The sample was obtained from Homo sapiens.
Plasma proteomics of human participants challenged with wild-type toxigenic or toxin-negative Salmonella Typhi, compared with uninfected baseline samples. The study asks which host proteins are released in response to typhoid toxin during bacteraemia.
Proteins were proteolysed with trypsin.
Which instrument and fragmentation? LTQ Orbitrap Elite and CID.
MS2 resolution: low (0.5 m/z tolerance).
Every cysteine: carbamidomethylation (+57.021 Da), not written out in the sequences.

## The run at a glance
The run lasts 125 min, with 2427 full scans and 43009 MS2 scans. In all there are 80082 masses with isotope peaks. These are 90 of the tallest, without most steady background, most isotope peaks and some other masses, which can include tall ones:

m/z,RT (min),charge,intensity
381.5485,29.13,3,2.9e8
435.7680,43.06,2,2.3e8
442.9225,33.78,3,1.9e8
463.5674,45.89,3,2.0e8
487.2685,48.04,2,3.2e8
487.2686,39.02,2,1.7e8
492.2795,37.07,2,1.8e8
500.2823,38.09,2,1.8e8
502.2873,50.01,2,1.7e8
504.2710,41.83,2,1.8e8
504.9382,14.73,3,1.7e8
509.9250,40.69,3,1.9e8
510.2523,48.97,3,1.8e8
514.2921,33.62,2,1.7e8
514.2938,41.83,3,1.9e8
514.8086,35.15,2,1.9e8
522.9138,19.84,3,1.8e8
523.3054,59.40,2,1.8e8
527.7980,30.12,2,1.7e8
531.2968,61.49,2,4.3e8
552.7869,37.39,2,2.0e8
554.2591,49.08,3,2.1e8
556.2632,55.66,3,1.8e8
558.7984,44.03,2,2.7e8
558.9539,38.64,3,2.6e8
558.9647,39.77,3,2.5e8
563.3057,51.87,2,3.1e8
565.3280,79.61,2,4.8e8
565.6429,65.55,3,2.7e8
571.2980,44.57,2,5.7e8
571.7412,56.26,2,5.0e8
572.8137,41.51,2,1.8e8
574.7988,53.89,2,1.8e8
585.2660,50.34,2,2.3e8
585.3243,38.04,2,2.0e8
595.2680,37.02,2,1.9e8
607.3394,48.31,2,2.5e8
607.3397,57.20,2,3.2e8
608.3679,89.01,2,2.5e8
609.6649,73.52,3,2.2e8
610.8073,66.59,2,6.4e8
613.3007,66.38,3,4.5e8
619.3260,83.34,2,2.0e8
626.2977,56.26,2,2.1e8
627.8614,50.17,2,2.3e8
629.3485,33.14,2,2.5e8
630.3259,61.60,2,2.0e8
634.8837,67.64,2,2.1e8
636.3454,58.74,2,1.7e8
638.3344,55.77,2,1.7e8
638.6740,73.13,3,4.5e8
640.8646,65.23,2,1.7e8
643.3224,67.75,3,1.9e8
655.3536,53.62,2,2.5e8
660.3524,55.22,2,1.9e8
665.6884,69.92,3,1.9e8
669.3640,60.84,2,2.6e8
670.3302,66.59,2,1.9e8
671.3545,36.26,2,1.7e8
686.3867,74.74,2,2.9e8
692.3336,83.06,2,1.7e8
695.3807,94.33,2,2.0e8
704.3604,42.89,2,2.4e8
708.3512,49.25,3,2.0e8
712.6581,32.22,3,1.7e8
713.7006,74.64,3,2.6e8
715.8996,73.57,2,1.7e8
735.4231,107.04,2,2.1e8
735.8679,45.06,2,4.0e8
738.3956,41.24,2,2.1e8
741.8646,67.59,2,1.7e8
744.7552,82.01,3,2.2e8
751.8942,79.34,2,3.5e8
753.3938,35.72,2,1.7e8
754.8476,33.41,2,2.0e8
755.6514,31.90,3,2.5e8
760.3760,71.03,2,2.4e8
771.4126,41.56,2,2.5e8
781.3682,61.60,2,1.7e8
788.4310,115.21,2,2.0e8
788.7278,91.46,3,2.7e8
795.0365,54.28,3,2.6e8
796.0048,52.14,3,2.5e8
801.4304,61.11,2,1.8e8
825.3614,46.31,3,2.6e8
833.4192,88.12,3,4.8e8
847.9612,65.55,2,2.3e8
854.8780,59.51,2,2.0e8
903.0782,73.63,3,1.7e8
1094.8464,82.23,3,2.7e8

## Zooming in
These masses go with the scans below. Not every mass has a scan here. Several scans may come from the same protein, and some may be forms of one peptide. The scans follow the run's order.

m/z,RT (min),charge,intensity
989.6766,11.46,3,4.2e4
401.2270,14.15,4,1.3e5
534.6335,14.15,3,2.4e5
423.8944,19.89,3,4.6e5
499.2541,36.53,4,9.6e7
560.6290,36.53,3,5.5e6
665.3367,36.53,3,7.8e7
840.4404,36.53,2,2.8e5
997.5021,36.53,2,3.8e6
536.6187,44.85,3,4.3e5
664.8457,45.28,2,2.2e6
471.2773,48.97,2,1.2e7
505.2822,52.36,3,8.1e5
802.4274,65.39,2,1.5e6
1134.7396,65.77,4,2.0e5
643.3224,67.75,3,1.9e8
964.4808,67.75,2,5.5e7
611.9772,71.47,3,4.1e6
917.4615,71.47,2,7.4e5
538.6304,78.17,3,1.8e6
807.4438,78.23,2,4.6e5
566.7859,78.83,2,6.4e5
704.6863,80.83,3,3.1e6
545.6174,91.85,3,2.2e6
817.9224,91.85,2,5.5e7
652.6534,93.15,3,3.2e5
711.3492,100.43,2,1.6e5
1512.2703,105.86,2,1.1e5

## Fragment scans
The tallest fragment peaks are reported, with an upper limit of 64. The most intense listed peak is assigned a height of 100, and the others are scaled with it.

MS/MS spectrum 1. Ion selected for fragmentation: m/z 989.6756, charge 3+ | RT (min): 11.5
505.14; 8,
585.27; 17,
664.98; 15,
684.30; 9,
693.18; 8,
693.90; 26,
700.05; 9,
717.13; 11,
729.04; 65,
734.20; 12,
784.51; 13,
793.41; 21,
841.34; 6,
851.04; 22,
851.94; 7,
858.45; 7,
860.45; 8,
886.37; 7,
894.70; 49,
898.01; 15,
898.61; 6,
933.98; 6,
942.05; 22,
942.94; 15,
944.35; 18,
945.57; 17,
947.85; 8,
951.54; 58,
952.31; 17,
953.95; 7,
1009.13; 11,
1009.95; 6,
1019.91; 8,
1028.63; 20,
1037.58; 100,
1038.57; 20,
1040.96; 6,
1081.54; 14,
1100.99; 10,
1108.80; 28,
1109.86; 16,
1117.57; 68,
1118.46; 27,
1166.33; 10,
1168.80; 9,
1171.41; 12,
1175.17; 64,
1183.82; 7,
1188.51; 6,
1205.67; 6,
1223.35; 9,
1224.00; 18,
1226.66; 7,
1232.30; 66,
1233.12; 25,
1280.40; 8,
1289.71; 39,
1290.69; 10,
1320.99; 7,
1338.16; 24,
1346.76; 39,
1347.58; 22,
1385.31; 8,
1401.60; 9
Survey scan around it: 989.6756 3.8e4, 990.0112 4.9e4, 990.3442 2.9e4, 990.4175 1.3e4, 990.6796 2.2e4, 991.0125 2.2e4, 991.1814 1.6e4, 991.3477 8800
Matched peaks: {"1081.54": "y(9)+", "1168.80": "y(10)+ +S", "664.98": "y(11)++ +C", "729.04": "y(13)++ +AG", "793.41": "y(14)++ +E", "851.04": "y(15)++ +D", "894.70": "y(16)++ +S", "1009.13": "y(18)++ +DN", "1037.58": "y(19)++ +G", "1117.57": "y(20)++ +C", "1175.17": "y(21)++ +D", "1232.30": "y(22)++ +N", "1289.71": "y(23)++ +D", "860.45": "y(23)+++", "1346.76": "y(24)++ +N", "1108.80": "y(20)-H2O++", "951.54": "b(8)+ or y(17)++", "1223.35": "b(22)++ or y(22)-H2O++"}
Plausible peptides:
  CDNDNDCGDNSDEAGCSHSCSSTQFK (confidence 99%)

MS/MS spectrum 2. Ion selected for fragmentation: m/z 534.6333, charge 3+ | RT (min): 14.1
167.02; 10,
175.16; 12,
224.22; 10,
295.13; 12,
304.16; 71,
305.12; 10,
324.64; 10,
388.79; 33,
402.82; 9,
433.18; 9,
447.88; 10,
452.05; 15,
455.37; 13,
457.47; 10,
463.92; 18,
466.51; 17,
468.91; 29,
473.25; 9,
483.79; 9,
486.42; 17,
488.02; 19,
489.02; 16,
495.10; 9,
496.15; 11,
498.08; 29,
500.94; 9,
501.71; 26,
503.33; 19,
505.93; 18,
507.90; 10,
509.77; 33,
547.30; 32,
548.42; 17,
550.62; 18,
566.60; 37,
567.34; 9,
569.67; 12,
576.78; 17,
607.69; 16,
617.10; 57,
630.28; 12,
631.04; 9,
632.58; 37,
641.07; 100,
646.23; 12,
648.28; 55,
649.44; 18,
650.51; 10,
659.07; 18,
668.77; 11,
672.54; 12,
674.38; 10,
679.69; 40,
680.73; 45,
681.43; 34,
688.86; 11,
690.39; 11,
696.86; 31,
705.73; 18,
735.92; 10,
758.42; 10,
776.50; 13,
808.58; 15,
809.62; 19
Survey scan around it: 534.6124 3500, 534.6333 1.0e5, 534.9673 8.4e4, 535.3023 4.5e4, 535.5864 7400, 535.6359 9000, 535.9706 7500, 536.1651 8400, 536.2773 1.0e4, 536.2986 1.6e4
Matched peaks: {"175.16": "y(1)+ +R", "304.16": "y(2)+ +E", "433.18": "y(3)+ +E", "547.30": "y(4)+ +N", "648.28": "y(5)+ +T", "776.50": "y(6)+ +K", "388.79": "y(6)++", "509.77": "y(8)++ +IE", "566.60": "y(9)++ +L", "617.10": "y(10)++ +T", "680.73": "y(11)++ +K", "630.28": "y(5)-H2O+", "567.34": "b(5)-NH3+", "641.07": "b(11)-H2O++", "649.44": "y(5)+ isotope"}
Plausible peptides:
  QIKTLIEKTNEER (confidence 99%)

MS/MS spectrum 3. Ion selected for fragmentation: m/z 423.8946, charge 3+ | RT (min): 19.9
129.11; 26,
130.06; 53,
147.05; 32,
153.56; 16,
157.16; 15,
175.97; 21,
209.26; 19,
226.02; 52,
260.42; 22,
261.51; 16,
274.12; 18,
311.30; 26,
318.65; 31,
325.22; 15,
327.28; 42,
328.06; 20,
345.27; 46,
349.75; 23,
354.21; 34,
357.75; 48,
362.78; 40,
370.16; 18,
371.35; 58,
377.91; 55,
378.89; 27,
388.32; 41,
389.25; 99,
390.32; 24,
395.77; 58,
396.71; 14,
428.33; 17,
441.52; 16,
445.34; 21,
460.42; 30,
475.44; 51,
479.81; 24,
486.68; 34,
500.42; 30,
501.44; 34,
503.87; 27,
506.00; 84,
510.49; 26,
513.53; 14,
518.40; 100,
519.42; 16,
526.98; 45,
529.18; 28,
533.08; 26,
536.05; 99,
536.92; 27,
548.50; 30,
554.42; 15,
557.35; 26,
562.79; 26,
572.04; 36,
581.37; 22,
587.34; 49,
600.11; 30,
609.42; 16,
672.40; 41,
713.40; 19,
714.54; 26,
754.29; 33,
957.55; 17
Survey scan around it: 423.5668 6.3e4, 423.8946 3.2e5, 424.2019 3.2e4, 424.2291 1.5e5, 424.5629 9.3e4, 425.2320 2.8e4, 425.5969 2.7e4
Matched peaks: {"147.05": "y(1)+ +K", "389.25": "y(3)+ +EL", "518.40": "y(4)+ +E", "714.54": "y(6)+ +N(-17.03)V", "357.75": "y(6)++", "957.55": "y(8)+ +DQ", "536.05": "y(9)++ +I", "600.11": "y(10)++ +K", "157.16": "b(3)++ +AKI", "428.33": "b(4)+ +D", "327.28": "b(6)++ +QN(-17.03)", "441.52": "b(8)++ +VE", "506.00": "b(9)++ +E", "129.11": "y(1)-H2O+", "390.32": "y(3)+ isotope", "519.42": "y(4)+ isotope"}
Plausible peptides:
  AKIDQN(-17.03)VEELK (confidence 55%)
  AKIDQ(-17.03)NVEELK (confidence 20%)
Too few site-determining ions to place the modification firmly.

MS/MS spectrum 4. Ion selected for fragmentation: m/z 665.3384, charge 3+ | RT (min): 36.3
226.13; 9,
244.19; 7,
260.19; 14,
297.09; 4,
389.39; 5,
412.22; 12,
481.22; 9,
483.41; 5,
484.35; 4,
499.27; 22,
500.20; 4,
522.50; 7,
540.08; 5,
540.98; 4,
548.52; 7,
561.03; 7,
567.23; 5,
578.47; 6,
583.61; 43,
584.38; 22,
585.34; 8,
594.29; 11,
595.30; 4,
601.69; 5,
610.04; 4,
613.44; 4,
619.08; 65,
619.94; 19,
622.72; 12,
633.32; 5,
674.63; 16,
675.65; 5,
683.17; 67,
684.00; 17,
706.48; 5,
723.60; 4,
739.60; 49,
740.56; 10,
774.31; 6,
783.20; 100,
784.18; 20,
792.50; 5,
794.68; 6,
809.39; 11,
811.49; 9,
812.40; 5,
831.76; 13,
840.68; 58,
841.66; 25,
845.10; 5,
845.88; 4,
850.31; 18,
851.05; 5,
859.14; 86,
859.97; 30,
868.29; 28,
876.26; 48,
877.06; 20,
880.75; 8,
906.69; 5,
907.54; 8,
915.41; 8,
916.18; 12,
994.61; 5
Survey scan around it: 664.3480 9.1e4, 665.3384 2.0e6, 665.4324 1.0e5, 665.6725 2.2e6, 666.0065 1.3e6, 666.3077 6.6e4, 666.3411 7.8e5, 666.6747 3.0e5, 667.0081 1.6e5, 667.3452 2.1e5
Matched peaks: {"260.19": "y(2)+ +LK", "809.39": "y(7)+", "483.41": "y(8)++ +R", "540.08": "y(9)++ +L", "583.61": "y(10)++ +S", "619.08": "y(11)++ +A", "683.17": "y(12)++ +Q", "739.60": "y(13)++ +L", "783.20": "y(14)++ +S", "840.68": "y(15)++ +D", "876.26": "y(16)++ +A", "622.72": "y(17)+++ +N", "244.19": "b(2)+ +EN", "868.29": "b(16)++", "226.13": "b(2)-H2O+", "297.09": "b(3)-H2O+", "412.22": "b(4)-H2O+", "499.27": "b(5)-H2O+", "811.49": "b(8)-H2O+", "859.14": "b(16)-H2O++", "915.41": "b(17)-H2O++"}
Plausible peptides:
  ENADSLQASLRPHADELK (confidence 99%)

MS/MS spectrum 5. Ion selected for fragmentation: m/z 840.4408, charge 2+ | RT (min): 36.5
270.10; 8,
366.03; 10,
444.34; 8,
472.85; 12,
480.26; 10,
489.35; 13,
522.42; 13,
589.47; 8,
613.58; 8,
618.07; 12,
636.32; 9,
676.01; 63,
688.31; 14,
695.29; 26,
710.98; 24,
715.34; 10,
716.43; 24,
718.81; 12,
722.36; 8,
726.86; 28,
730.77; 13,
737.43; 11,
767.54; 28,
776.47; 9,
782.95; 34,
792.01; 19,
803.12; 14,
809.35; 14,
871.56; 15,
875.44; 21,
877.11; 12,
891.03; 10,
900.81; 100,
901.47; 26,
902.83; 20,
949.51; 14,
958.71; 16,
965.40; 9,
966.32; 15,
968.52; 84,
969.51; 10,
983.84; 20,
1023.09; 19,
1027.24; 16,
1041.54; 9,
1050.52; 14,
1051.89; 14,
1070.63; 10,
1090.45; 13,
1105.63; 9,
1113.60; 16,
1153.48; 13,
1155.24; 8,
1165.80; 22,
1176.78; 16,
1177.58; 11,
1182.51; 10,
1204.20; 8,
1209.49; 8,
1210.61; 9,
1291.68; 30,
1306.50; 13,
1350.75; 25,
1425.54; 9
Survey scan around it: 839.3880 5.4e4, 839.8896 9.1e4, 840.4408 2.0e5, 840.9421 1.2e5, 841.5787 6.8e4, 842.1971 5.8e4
Matched peaks: {"809.35": "y(7)+", "965.40": "y(8)+ +R", "1165.80": "y(10)+ +SL", "782.95": "y(14)++", "444.34": "b(4)+", "715.34": "b(7)+ +ASL", "871.56": "b(8)+ +R", "968.52": "b(9)+ +P", "1105.63": "b(10)+ +H", "1176.78": "b(11)+ +A", "1291.68": "b(12)+ +D", "969.51": "b(9)+ isotope"}
Plausible peptides:
  DSLQASLRPHADELK (confidence 99%)

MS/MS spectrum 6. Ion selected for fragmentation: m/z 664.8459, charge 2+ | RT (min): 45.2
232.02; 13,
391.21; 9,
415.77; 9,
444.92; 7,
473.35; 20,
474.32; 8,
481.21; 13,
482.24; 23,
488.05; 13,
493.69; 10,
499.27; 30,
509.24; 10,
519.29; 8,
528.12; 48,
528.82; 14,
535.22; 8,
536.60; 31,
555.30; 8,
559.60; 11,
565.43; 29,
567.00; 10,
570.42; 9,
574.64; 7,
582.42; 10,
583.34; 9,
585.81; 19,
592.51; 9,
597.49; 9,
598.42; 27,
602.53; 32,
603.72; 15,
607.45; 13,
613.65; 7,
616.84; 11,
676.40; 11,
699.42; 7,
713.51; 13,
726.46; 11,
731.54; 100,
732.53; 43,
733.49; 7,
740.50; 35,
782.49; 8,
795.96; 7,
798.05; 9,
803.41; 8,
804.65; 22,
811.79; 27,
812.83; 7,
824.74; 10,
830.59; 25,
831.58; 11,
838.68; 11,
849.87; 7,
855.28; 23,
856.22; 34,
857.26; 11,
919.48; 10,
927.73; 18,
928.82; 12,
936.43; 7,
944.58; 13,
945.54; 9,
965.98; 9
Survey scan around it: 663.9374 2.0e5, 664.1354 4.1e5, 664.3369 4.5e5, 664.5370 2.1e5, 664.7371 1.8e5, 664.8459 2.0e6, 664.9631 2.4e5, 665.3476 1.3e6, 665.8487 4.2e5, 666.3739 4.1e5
Matched peaks: {"232.02": "y(2)+ +GR", "473.35": "y(4)+ +LK", "602.53": "y(5)+ +E", "731.54": "y(6)+ +E", "830.59": "y(7)+ +V", "415.77": "y(7)++", "944.58": "y(8)+ +N", "499.27": "b(4)+", "598.42": "b(5)+ +V", "856.22": "b(7)+ +EE", "481.21": "b(4)-H2O+", "482.24": "b(4)-NH3+", "699.42": "a(6)+", "474.32": "y(4)+ isotope", "603.72": "y(5)+ isotope", "732.53": "y(6)+ isotope", "831.58": "y(7)+ isotope", "857.26": "b(7)+ isotope", "945.54": "y(8)+ isotope"}
Plausible peptides:
  (+27.99)-IDQNVEELKGR (confidence 85%)

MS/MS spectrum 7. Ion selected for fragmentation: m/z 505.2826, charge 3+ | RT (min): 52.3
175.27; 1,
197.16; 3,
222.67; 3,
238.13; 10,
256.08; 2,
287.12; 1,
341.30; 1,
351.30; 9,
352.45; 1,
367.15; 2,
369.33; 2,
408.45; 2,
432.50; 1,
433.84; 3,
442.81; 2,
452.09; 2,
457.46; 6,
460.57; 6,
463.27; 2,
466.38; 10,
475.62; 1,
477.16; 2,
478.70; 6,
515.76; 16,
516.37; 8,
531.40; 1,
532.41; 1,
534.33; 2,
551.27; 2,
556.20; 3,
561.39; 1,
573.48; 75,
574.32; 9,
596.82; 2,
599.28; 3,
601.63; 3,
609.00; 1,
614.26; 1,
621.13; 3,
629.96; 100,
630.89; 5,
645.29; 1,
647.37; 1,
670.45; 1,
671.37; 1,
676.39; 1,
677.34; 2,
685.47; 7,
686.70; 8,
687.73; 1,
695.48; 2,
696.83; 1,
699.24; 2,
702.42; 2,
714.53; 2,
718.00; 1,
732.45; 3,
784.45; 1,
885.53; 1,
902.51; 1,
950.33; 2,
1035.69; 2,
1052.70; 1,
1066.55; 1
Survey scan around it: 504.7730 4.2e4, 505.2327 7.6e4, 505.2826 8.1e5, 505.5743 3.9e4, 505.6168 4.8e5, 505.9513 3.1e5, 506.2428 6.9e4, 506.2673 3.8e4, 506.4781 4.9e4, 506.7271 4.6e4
Matched peaks: {"222.67": "y(3)++ +LRR", "515.76": "y(8)++", "629.96": "y(10)++ +ID", "256.08": "b(2)+ +(+27.99)-VK", "238.13": "b(2)-H2O+", "351.30": "b(3)-H2O+", "466.38": "b(4)-H2O+", "573.48": "y(4)+ or y(9)++", "352.45": "b(3)-H2O+ isotope"}
Plausible peptides:
  (+27.99)-VKIDQTVEELRR (confidence 85%)

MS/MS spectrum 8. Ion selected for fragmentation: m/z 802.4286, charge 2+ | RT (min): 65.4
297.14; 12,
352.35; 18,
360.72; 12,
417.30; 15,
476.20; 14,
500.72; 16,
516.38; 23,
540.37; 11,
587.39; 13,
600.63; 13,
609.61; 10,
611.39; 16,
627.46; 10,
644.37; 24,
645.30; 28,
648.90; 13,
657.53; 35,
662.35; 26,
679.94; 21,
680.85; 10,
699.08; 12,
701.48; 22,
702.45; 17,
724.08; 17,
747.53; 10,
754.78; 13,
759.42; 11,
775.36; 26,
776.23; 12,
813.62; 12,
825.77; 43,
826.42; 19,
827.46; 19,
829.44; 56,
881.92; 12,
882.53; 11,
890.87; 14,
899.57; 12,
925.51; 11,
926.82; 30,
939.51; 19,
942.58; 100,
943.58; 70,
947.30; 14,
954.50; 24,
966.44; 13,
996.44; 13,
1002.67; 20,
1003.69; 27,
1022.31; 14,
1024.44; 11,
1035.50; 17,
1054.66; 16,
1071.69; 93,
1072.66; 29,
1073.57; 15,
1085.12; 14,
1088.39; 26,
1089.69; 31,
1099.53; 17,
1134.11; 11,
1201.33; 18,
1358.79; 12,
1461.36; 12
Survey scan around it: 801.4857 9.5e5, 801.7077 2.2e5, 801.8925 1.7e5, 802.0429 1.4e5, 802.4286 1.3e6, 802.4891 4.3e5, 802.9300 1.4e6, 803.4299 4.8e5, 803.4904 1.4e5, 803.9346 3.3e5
Matched peaks: {"417.30": "y(4)+", "587.39": "y(6)+ +AV", "701.48": "y(7)+ +N", "829.44": "y(8)+ +Q", "942.58": "y(9)+ +I", "1071.69": "y(10)+ +E", "600.63": "y(11)++ +K", "657.53": "y(12)++ +N", "662.35": "b(5)+", "775.36": "b(6)+ +I", "1088.39": "b(9)+ +QNA", "1358.79": "b(12)+ +VNG", "925.51": "y(9)-NH3+", "1054.66": "y(10)-NH3+", "644.37": "b(5)-H2O+", "645.30": "b(5)-NH3+", "747.53": "a(6)+", "516.38": "y(5)+ or b(4)-NH3+", "776.23": "b(6)+ isotope", "943.58": "y(9)+ isotope", "1072.66": "y(10)+ isotope"}
Plausible peptides:
  (+27.99)-YVNKEIQNAVNGVK (confidence 85%)

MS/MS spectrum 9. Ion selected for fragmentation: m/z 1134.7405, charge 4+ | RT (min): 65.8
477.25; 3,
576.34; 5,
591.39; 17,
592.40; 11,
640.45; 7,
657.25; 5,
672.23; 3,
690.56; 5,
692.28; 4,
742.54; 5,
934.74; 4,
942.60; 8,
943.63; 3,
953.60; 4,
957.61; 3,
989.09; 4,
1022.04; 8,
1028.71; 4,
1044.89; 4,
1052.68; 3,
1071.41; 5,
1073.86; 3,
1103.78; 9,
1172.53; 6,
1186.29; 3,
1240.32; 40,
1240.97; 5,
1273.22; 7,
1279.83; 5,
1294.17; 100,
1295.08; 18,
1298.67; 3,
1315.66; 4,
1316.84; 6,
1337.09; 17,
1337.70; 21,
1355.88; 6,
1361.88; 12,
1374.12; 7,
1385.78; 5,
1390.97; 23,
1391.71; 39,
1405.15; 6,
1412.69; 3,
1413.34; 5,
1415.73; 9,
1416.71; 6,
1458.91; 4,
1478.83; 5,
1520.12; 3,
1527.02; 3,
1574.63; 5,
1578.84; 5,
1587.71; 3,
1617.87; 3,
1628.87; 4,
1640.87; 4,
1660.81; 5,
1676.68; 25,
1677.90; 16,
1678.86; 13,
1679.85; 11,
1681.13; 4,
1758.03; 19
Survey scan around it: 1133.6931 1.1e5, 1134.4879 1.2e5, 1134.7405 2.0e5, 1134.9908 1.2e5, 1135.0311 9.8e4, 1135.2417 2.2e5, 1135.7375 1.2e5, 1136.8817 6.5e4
Matched peaks: nothing assigned
Plausible peptides: not identified

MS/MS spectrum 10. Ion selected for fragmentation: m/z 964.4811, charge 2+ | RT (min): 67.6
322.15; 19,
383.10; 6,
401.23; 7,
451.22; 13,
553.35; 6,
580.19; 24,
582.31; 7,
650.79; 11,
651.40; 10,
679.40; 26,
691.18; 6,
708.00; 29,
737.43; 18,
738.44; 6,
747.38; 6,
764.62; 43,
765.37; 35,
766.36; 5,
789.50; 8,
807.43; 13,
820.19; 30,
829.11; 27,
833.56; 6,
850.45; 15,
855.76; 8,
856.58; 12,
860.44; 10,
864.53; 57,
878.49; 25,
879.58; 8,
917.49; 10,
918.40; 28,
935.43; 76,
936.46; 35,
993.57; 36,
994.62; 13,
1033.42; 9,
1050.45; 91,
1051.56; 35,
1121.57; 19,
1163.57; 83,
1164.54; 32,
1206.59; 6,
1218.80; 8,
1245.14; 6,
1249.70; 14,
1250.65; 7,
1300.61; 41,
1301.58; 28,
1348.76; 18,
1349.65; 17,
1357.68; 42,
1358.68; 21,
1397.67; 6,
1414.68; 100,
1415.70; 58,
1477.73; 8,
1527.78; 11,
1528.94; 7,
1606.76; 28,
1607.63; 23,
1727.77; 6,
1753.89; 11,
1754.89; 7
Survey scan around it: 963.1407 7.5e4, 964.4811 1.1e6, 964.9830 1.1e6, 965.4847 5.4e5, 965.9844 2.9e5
Matched peaks: {"322.15": "y(2)+ +FR", "451.22": "y(3)+ +E", "580.19": "y(4)+ +E", "679.40": "y(5)+ +V", "807.43": "y(6)+ +Q", "935.43": "y(7)+ +Q", "1050.45": "y(8)+ +D", "1163.57": "y(9)+ +L", "582.31": "y(9)++", "1300.61": "y(10)+ +H", "650.79": "y(10)++", "1357.68": "y(11)+ +G", "1414.68": "y(12)+ +G", "708.00": "y(12)++", "1527.78": "y(13)+ +L", "764.62": "y(13)++", "829.11": "y(14)++ +E", "1727.77": "y(15)+ +A", "864.53": "y(15)++", "401.23": "b(4)+", "878.49": "b(9)+", "993.57": "b(10)+ +D", "1121.57": "b(11)+ +Q", "1249.70": "b(12)+ +Q", "1348.76": "b(13)+ +V", "1477.73": "b(14)+ +E", "1606.76": "b(15)+ +E", "1753.89": "b(16)+ +F", "917.49": "y(7)-H2O+", "918.40": "y(7)-NH3+", "1033.42": "y(8)-NH3+", "1397.67": "y(12)-NH3+", "383.10": "b(4)-H2O+", "553.35": "b(6)-H2O+", "747.38": "b(8)-H2O+", "860.44": "b(9)-H2O+", "737.43": "a(8)+", "850.45": "a(9)+", "879.58": "b(9)+ isotope", "936.46": "y(7)+ isotope", "994.62": "b(10)+ isotope", "1051.56": "y(8)+ isotope", "1164.54": "y(9)+ isotope", "1250.65": "b(12)+ isotope", "1301.58": "y(10)+ isotope", "1349.65": "b(13)+ isotope", "1358.68": "y(11)+ isotope", "1415.70": "y(12)+ isotope", "1528.94": "y(13)+ isotope", "1607.63": "b(15)+ isotope", "1754.89": "b(16)+ isotope"}
Plausible peptides:
  SLAELGGHLDQQVEEFR (confidence 99%)

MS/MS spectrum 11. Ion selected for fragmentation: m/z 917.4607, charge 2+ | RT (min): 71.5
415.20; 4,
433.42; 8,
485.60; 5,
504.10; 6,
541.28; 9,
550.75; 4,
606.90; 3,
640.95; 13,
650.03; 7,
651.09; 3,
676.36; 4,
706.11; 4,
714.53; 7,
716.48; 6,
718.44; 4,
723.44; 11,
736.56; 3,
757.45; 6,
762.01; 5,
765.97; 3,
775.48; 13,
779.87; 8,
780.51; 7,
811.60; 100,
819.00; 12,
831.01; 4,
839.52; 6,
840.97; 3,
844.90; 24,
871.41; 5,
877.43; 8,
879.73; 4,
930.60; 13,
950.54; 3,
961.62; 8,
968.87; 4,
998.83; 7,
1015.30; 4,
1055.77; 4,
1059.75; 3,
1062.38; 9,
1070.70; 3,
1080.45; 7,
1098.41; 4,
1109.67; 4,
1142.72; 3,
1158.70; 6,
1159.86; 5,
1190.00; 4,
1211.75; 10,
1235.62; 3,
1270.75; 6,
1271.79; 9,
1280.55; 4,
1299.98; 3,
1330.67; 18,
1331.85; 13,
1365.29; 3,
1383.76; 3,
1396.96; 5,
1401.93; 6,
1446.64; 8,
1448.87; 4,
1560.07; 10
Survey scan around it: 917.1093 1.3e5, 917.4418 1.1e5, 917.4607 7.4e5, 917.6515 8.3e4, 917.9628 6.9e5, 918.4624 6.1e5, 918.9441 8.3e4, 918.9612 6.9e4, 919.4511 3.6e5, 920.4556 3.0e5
Matched peaks: {"736.56": "y(6)+", "930.60": "y(8)+ +GH", "1059.75": "y(9)+ +E", "1158.70": "y(10)+ +V", "1330.67": "y(12)+ +GD", "1401.93": "y(13)+ +A", "433.42": "b(4)+", "676.36": "b(7)+ +AGD", "775.48": "b(8)+ +V", "961.62": "b(10)+ +EG", "1211.75": "b(12)+ +HL", "723.44": "b(14)++ +SF", "844.90": "b(16)++ +LE", "1383.76": "y(13)-H2O+", "757.45": "b(8)-H2O+", "640.95": "b(13)-H2O++", "1070.70": "a(11)+", "1270.75": "a(13)+", "1159.86": "y(10)+ isotope", "1331.85": "y(12)+ isotope"}
Plausible peptides:
  (+27.99)-LGPHAGDVEGHLSFLEK (confidence 85%)

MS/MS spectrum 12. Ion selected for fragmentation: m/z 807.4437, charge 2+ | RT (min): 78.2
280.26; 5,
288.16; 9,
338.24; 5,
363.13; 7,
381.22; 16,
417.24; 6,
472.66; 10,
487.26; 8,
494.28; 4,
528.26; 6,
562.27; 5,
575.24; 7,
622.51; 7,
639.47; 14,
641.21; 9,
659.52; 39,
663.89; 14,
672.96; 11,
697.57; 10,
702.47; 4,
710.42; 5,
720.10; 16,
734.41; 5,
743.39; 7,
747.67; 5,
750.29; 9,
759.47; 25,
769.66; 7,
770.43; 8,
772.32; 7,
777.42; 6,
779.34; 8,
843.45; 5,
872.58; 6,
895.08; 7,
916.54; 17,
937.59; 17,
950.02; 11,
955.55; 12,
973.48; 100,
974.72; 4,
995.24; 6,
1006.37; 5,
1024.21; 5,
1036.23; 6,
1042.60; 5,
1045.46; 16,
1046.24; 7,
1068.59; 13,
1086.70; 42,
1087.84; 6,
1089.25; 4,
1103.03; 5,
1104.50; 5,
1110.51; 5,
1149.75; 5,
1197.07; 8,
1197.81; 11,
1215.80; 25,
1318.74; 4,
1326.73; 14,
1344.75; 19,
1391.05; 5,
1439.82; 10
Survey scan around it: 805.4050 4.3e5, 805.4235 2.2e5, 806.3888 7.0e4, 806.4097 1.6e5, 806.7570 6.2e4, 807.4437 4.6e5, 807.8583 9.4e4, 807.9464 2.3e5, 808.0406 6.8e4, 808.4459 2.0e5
Matched peaks: {"288.16": "y(2)+ +LR", "417.24": "y(3)+ +E", "659.52": "y(5)+ +LE", "916.54": "y(7)+ +KE", "973.48": "y(8)+ +G", "487.26": "y(8)++", "1086.70": "y(9)+ +I", "1215.80": "y(10)+ +E", "1344.75": "y(11)+ +E", "672.96": "y(11)++", "955.55": "b(8)+", "1068.59": "b(9)+ +L", "1197.81": "b(10)+ +E", "1326.73": "b(11)+ +E", "1439.82": "b(12)+ +L", "770.43": "y(6)-H2O+", "381.22": "b(3)-H2O+", "937.59": "b(8)-H2O+", "663.89": "b(11)++ or y(11)-H2O++", "1087.84": "y(9)+ isotope"}
Plausible peptides:
  (+27.99)-LKEEIGKELEELR (confidence 90%)

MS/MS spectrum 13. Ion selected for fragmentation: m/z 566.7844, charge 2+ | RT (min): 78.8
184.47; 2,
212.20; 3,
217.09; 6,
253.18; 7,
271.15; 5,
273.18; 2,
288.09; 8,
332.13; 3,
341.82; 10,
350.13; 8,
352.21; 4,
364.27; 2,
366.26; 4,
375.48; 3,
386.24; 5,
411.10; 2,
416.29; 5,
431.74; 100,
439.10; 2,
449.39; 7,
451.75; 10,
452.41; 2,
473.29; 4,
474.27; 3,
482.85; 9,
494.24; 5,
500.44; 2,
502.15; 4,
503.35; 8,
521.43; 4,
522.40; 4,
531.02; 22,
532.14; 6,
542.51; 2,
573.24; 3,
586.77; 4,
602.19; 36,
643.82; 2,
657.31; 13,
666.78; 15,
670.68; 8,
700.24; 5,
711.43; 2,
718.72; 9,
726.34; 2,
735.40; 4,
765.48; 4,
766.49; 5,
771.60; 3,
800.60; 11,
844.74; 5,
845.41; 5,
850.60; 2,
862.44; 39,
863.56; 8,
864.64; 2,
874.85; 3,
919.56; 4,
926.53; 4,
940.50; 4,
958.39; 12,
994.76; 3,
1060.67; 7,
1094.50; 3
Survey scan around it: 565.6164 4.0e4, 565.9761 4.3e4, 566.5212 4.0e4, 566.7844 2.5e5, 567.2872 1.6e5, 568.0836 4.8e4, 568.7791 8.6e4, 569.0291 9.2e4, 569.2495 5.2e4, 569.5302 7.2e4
Matched peaks: {"288.09": "y(2)+ +LR", "416.29": "y(3)+ +Q", "602.19": "y(5)+ +AD", "862.44": "y(7)+ +PY", "431.74": "y(7)++", "958.39": "b(8)+", "350.13": "b(3)-H2O+", "531.02": "b(4)+ or y(4)+", "863.56": "y(7)+ isotope"}
Plausible peptides:
  (+27.99)-LEPYADQLR (confidence 80%)

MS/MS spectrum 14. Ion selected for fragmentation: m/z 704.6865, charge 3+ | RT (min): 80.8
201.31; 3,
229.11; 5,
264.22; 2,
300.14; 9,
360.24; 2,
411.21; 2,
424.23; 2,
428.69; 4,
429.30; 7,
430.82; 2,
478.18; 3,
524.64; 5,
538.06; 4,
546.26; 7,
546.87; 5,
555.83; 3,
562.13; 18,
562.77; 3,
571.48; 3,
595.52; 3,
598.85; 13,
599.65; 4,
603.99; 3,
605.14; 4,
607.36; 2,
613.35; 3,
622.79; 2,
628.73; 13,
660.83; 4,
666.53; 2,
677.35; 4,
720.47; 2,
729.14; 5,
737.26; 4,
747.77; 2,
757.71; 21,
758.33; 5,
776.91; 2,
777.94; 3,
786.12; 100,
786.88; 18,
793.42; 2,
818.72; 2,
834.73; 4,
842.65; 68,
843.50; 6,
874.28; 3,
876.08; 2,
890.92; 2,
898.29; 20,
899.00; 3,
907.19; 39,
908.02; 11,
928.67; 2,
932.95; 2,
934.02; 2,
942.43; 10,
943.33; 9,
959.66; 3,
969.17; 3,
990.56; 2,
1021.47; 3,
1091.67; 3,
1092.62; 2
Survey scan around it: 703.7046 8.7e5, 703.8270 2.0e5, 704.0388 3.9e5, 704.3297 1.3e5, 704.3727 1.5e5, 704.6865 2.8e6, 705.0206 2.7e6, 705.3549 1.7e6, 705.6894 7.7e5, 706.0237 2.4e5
Matched peaks: {"478.18": "y(3)+ +FRR", "1091.67": "y(8)+", "603.99": "y(9)++ +D", "729.14": "y(11)++ +HL", "757.71": "y(12)++ +G", "786.12": "y(13)++ +G", "842.65": "y(14)++ +L", "562.13": "y(14)+++", "907.19": "y(15)++ +E", "942.43": "y(16)++ +A", "628.73": "y(16)+++", "229.11": "b(2)+ +(+27.99)-SL", "300.14": "b(3)+ +A", "429.30": "b(4)+ +E", "793.42": "b(8)+", "1021.47": "b(10)+ +LD", "898.29": "y(15)-H2O++ or y(15)-NH3++", "1092.62": "y(8)+ isotope"}
Plausible peptides:
  (+27.99)-SLAELGGHLDQQVEEFRR (confidence 75%)
  S(+27.99)LAELGGHLDQQVEEFRR (confidence 15%)
Too few site-determining ions to place the modification firmly.

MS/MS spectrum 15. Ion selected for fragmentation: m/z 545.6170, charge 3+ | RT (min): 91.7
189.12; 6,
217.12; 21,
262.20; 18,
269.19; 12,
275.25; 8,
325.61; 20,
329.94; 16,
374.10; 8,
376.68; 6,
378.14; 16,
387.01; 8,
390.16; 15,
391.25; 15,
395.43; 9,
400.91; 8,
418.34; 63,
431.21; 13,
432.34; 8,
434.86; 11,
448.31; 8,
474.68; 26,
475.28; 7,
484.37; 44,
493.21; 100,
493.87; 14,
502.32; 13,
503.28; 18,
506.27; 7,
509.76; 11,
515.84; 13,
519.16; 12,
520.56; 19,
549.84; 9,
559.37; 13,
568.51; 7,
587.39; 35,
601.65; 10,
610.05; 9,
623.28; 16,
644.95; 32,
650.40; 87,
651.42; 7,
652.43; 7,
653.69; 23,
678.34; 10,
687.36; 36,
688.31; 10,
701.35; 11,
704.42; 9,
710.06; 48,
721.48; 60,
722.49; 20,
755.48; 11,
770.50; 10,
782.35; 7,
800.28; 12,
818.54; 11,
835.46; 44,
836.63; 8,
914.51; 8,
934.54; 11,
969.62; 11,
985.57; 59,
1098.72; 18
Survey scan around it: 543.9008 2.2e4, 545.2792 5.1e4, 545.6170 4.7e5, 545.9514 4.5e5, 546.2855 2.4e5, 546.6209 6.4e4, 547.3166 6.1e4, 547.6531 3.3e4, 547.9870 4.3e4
Matched peaks: {"262.20": "y(2)+ +DK", "390.16": "y(3)+ +Q", "269.19": "y(4)++ +F", "650.40": "y(5)+ +L", "721.48": "y(6)+ +A", "835.46": "y(7)+ +N", "418.34": "y(7)++", "474.68": "y(8)++ +L", "653.69": "y(11)++ +TQQ", "710.06": "y(12)++ +L", "217.12": "b(2)+ +SE", "431.21": "b(4)+ +LT", "559.37": "b(5)+ +Q", "400.91": "b(7)++ +QL", "914.51": "b(8)+ +N", "985.57": "b(9)+ +A", "493.21": "b(9)++", "1098.72": "b(10)+ +L", "549.84": "b(10)++", "623.28": "b(11)++ +F", "704.42": "y(6)-NH3+", "782.35": "b(7)-H2O+", "484.37": "b(9)-H2O++", "678.34": "b(12)-H2O++", "189.12": "a(2)+", "687.36": "b(6)+ or b(12)++", "651.42": "y(5)+ isotope", "722.49": "y(6)+ isotope", "836.63": "y(7)+ isotope"}
Plausible peptides:
  SELTQQLNALFQDK (confidence 99%)

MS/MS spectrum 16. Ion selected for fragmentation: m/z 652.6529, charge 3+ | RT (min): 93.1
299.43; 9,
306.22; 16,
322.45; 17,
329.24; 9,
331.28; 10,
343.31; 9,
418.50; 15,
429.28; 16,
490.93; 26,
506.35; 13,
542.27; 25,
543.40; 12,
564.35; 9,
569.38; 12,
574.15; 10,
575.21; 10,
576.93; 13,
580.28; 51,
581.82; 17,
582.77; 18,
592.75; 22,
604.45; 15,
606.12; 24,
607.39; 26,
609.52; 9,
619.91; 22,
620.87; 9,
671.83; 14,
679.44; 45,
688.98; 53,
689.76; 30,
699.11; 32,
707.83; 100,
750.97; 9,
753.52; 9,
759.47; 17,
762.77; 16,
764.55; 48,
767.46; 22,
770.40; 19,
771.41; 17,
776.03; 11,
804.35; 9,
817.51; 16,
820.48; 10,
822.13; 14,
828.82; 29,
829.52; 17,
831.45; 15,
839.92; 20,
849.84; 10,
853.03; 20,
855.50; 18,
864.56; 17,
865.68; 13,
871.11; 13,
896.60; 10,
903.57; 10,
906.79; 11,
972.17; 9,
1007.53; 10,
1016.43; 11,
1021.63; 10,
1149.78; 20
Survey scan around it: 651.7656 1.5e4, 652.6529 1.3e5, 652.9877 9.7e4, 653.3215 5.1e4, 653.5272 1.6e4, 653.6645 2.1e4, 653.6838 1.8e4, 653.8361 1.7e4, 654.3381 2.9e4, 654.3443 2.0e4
Relative to scan 10, the neutral mass is about 27.99 Da heavier. The peaks in common include that scan's y(2)+, y(4)+, y(5)+, y(12)++, y(13)++ and y(15)++. Shifted by that mass: that scan's b(4)+ to 429.28, b(10)+ to 1021.63, b(11)+ to 1149.78.
Matched peaks: {"322.45": "y(2)+ +FR", "580.28": "y(4)+ +EE", "679.44": "y(5)+ +V", "707.83": "y(12)++", "764.55": "y(13)++ +L", "864.56": "y(15)++ +AE", "429.28": "b(4)+", "542.27": "b(5)+ +L", "1021.63": "b(10)+", "1149.78": "b(11)+ +Q", "688.98": "b(13)++ +QV", "753.52": "b(14)++ +E", "699.11": "y(12)-H2O++", "543.40": "b(5)+ isotope"}
Plausible peptides:
  (+27.99)-SLAELGGHLDQQVEEFR (confidence 80%)
  S(+27.99)LAELGGHLDQQVEEFR (confidence 10%)
Too few site-determining ions to place the modification firmly.

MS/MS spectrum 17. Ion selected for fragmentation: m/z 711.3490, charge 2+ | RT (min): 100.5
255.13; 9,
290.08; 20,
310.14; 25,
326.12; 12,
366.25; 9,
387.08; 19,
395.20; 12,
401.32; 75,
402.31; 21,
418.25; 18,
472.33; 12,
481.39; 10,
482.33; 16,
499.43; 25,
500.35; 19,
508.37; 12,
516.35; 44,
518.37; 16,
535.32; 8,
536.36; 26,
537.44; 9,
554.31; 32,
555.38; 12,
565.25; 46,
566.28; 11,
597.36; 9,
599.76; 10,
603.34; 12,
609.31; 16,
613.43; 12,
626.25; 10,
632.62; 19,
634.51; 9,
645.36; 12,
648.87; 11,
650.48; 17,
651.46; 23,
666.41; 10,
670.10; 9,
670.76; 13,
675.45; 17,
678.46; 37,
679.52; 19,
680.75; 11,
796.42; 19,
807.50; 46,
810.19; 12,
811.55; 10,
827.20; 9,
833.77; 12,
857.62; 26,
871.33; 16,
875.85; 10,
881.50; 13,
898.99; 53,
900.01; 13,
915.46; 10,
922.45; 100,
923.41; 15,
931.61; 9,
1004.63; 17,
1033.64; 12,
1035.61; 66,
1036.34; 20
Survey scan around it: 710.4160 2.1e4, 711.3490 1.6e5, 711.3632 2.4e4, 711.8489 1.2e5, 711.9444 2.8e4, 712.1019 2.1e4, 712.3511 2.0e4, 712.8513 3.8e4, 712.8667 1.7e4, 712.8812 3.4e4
Matched peaks: nothing assigned
Plausible peptides: none found

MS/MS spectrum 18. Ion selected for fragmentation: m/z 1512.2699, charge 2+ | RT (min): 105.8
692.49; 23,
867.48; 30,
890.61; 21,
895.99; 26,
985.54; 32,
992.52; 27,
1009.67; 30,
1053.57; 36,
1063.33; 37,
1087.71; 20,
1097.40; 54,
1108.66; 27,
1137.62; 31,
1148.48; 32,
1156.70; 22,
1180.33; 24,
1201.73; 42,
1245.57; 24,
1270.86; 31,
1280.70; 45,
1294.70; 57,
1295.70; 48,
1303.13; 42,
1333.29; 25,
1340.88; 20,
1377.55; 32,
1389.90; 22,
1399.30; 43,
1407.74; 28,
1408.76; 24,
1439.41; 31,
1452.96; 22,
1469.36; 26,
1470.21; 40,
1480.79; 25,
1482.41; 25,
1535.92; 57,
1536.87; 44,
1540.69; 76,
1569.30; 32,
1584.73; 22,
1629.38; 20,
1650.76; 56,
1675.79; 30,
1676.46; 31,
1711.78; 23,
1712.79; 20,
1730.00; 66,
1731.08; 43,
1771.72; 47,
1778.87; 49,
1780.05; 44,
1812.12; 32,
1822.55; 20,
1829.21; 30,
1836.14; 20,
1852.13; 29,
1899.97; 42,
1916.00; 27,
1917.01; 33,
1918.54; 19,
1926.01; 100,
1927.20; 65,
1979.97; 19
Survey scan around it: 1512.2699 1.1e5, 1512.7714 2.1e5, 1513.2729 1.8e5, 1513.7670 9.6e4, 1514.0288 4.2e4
Against scan 15, this peptide measures about 1388.70 Da heavier. Recurring here: that scan's b(9)+. Moved by the same mass: that scan's y(2)+ to 1650.76 (y(15)+ here), y(3)+ to 1778.87 (y(16)+ here).
Matched peaks: {"1009.67": "y(9)+", "1108.66": "y(10)+ +V", "1294.70": "y(12)+ +GE", "1407.74": "y(13)+ +L", "1535.92": "y(14)+ +K", "1650.76": "y(15)+ +D", "1778.87": "y(16)+ +Q", "1926.01": "y(17)+ +F", "985.54": "b(9)+", "1245.57": "b(11)+ +LF", "1730.00": "b(15)+", "1916.00": "b(17)+ +GE", "1439.41": "b(26)++", "992.52": "y(9)-NH3+", "1295.70": "y(12)+ isotope", "1408.76": "y(13)+ isotope", "1536.87": "y(14)+ isotope", "1731.08": "b(15)+ isotope", "1780.05": "y(16)+ isotope", "1917.01": "b(17)+ isotope", "1927.20": "y(17)+ isotope"}
Plausible peptides:
  SELTQQLNALFQDKLGEVNTYAGDLQK (confidence 90%)

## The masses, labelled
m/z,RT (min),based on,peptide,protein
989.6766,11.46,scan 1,CDNDNDCGDNSDEAGCSHSCSSTQFK,LRP1
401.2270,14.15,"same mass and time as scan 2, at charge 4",QIKTLIEKTNEER,CLU
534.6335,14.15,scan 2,QIKTLIEKTNEER,CLU
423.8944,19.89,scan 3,AKIDQN(-17.03)VEELK (uncertain),"APOA4, if the peptide is right"
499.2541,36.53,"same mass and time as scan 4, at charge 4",ENADSLQASLRPHADELK,APOA4
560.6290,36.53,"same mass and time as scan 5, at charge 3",DSLQASLRPHADELK,APOA4
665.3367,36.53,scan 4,ENADSLQASLRPHADELK,APOA4
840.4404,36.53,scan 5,DSLQASLRPHADELK,APOA4
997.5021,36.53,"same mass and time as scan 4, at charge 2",ENADSLQASLRPHADELK,APOA4
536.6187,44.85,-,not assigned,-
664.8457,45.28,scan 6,(+27.99)-IDQNVEELKGR,APOA4
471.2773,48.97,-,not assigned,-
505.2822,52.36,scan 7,(+27.99)-VKIDQTVEELRR,APOA4
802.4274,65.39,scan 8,(+27.99)-YVNKEIQNAVNGVK,CLU
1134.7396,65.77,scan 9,not assigned,-
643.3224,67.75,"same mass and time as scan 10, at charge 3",SLAELGGHLDQQVEEFR,APOA4
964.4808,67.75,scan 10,SLAELGGHLDQQVEEFR,APOA4
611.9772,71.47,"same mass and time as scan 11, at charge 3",(+27.99)-LGPHAGDVEGHLSFLEK,APOA4
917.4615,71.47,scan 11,(+27.99)-LGPHAGDVEGHLSFLEK,APOA4
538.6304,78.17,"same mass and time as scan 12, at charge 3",(+27.99)-LKEEIGKELEELR,APOA4
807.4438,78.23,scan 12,(+27.99)-LKEEIGKELEELR,APOA4
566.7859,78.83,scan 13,(+27.99)-LEPYADQLR (uncertain),"APOA4, if the peptide is right"
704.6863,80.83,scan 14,(+27.99)-SLAELGGHLDQQVEEFRR (site uncertain),APOA4
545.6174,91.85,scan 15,SELTQQLNALFQDK,APOA4
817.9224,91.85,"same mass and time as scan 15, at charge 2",SELTQQLNALFQDK,APOA4
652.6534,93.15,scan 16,(+27.99)-SLAELGGHLDQQVEEFR (site uncertain),APOA4
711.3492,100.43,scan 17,not assigned,-
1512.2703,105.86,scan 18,SELTQQLNALFQDKLGEVNTYAGDLQK,APOA4

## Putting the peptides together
- Scans 2 and 8: 2 peptides of Clusterin (CLU, P10909). These scans cover residues 41-67 of its 449 residues.
- Scans 4, 5, 6, 7, 10, 11, 12, 14, 15, 16 and 18: 10 peptides of Apolipoprotein A-IV (APOA4, P06727). These scans cover residues 52-78, 98-110, 170-187, 190-200, 210-221, 288-305 and 329-345 of its 396 residues. Scans 3 and 13 may belong here too.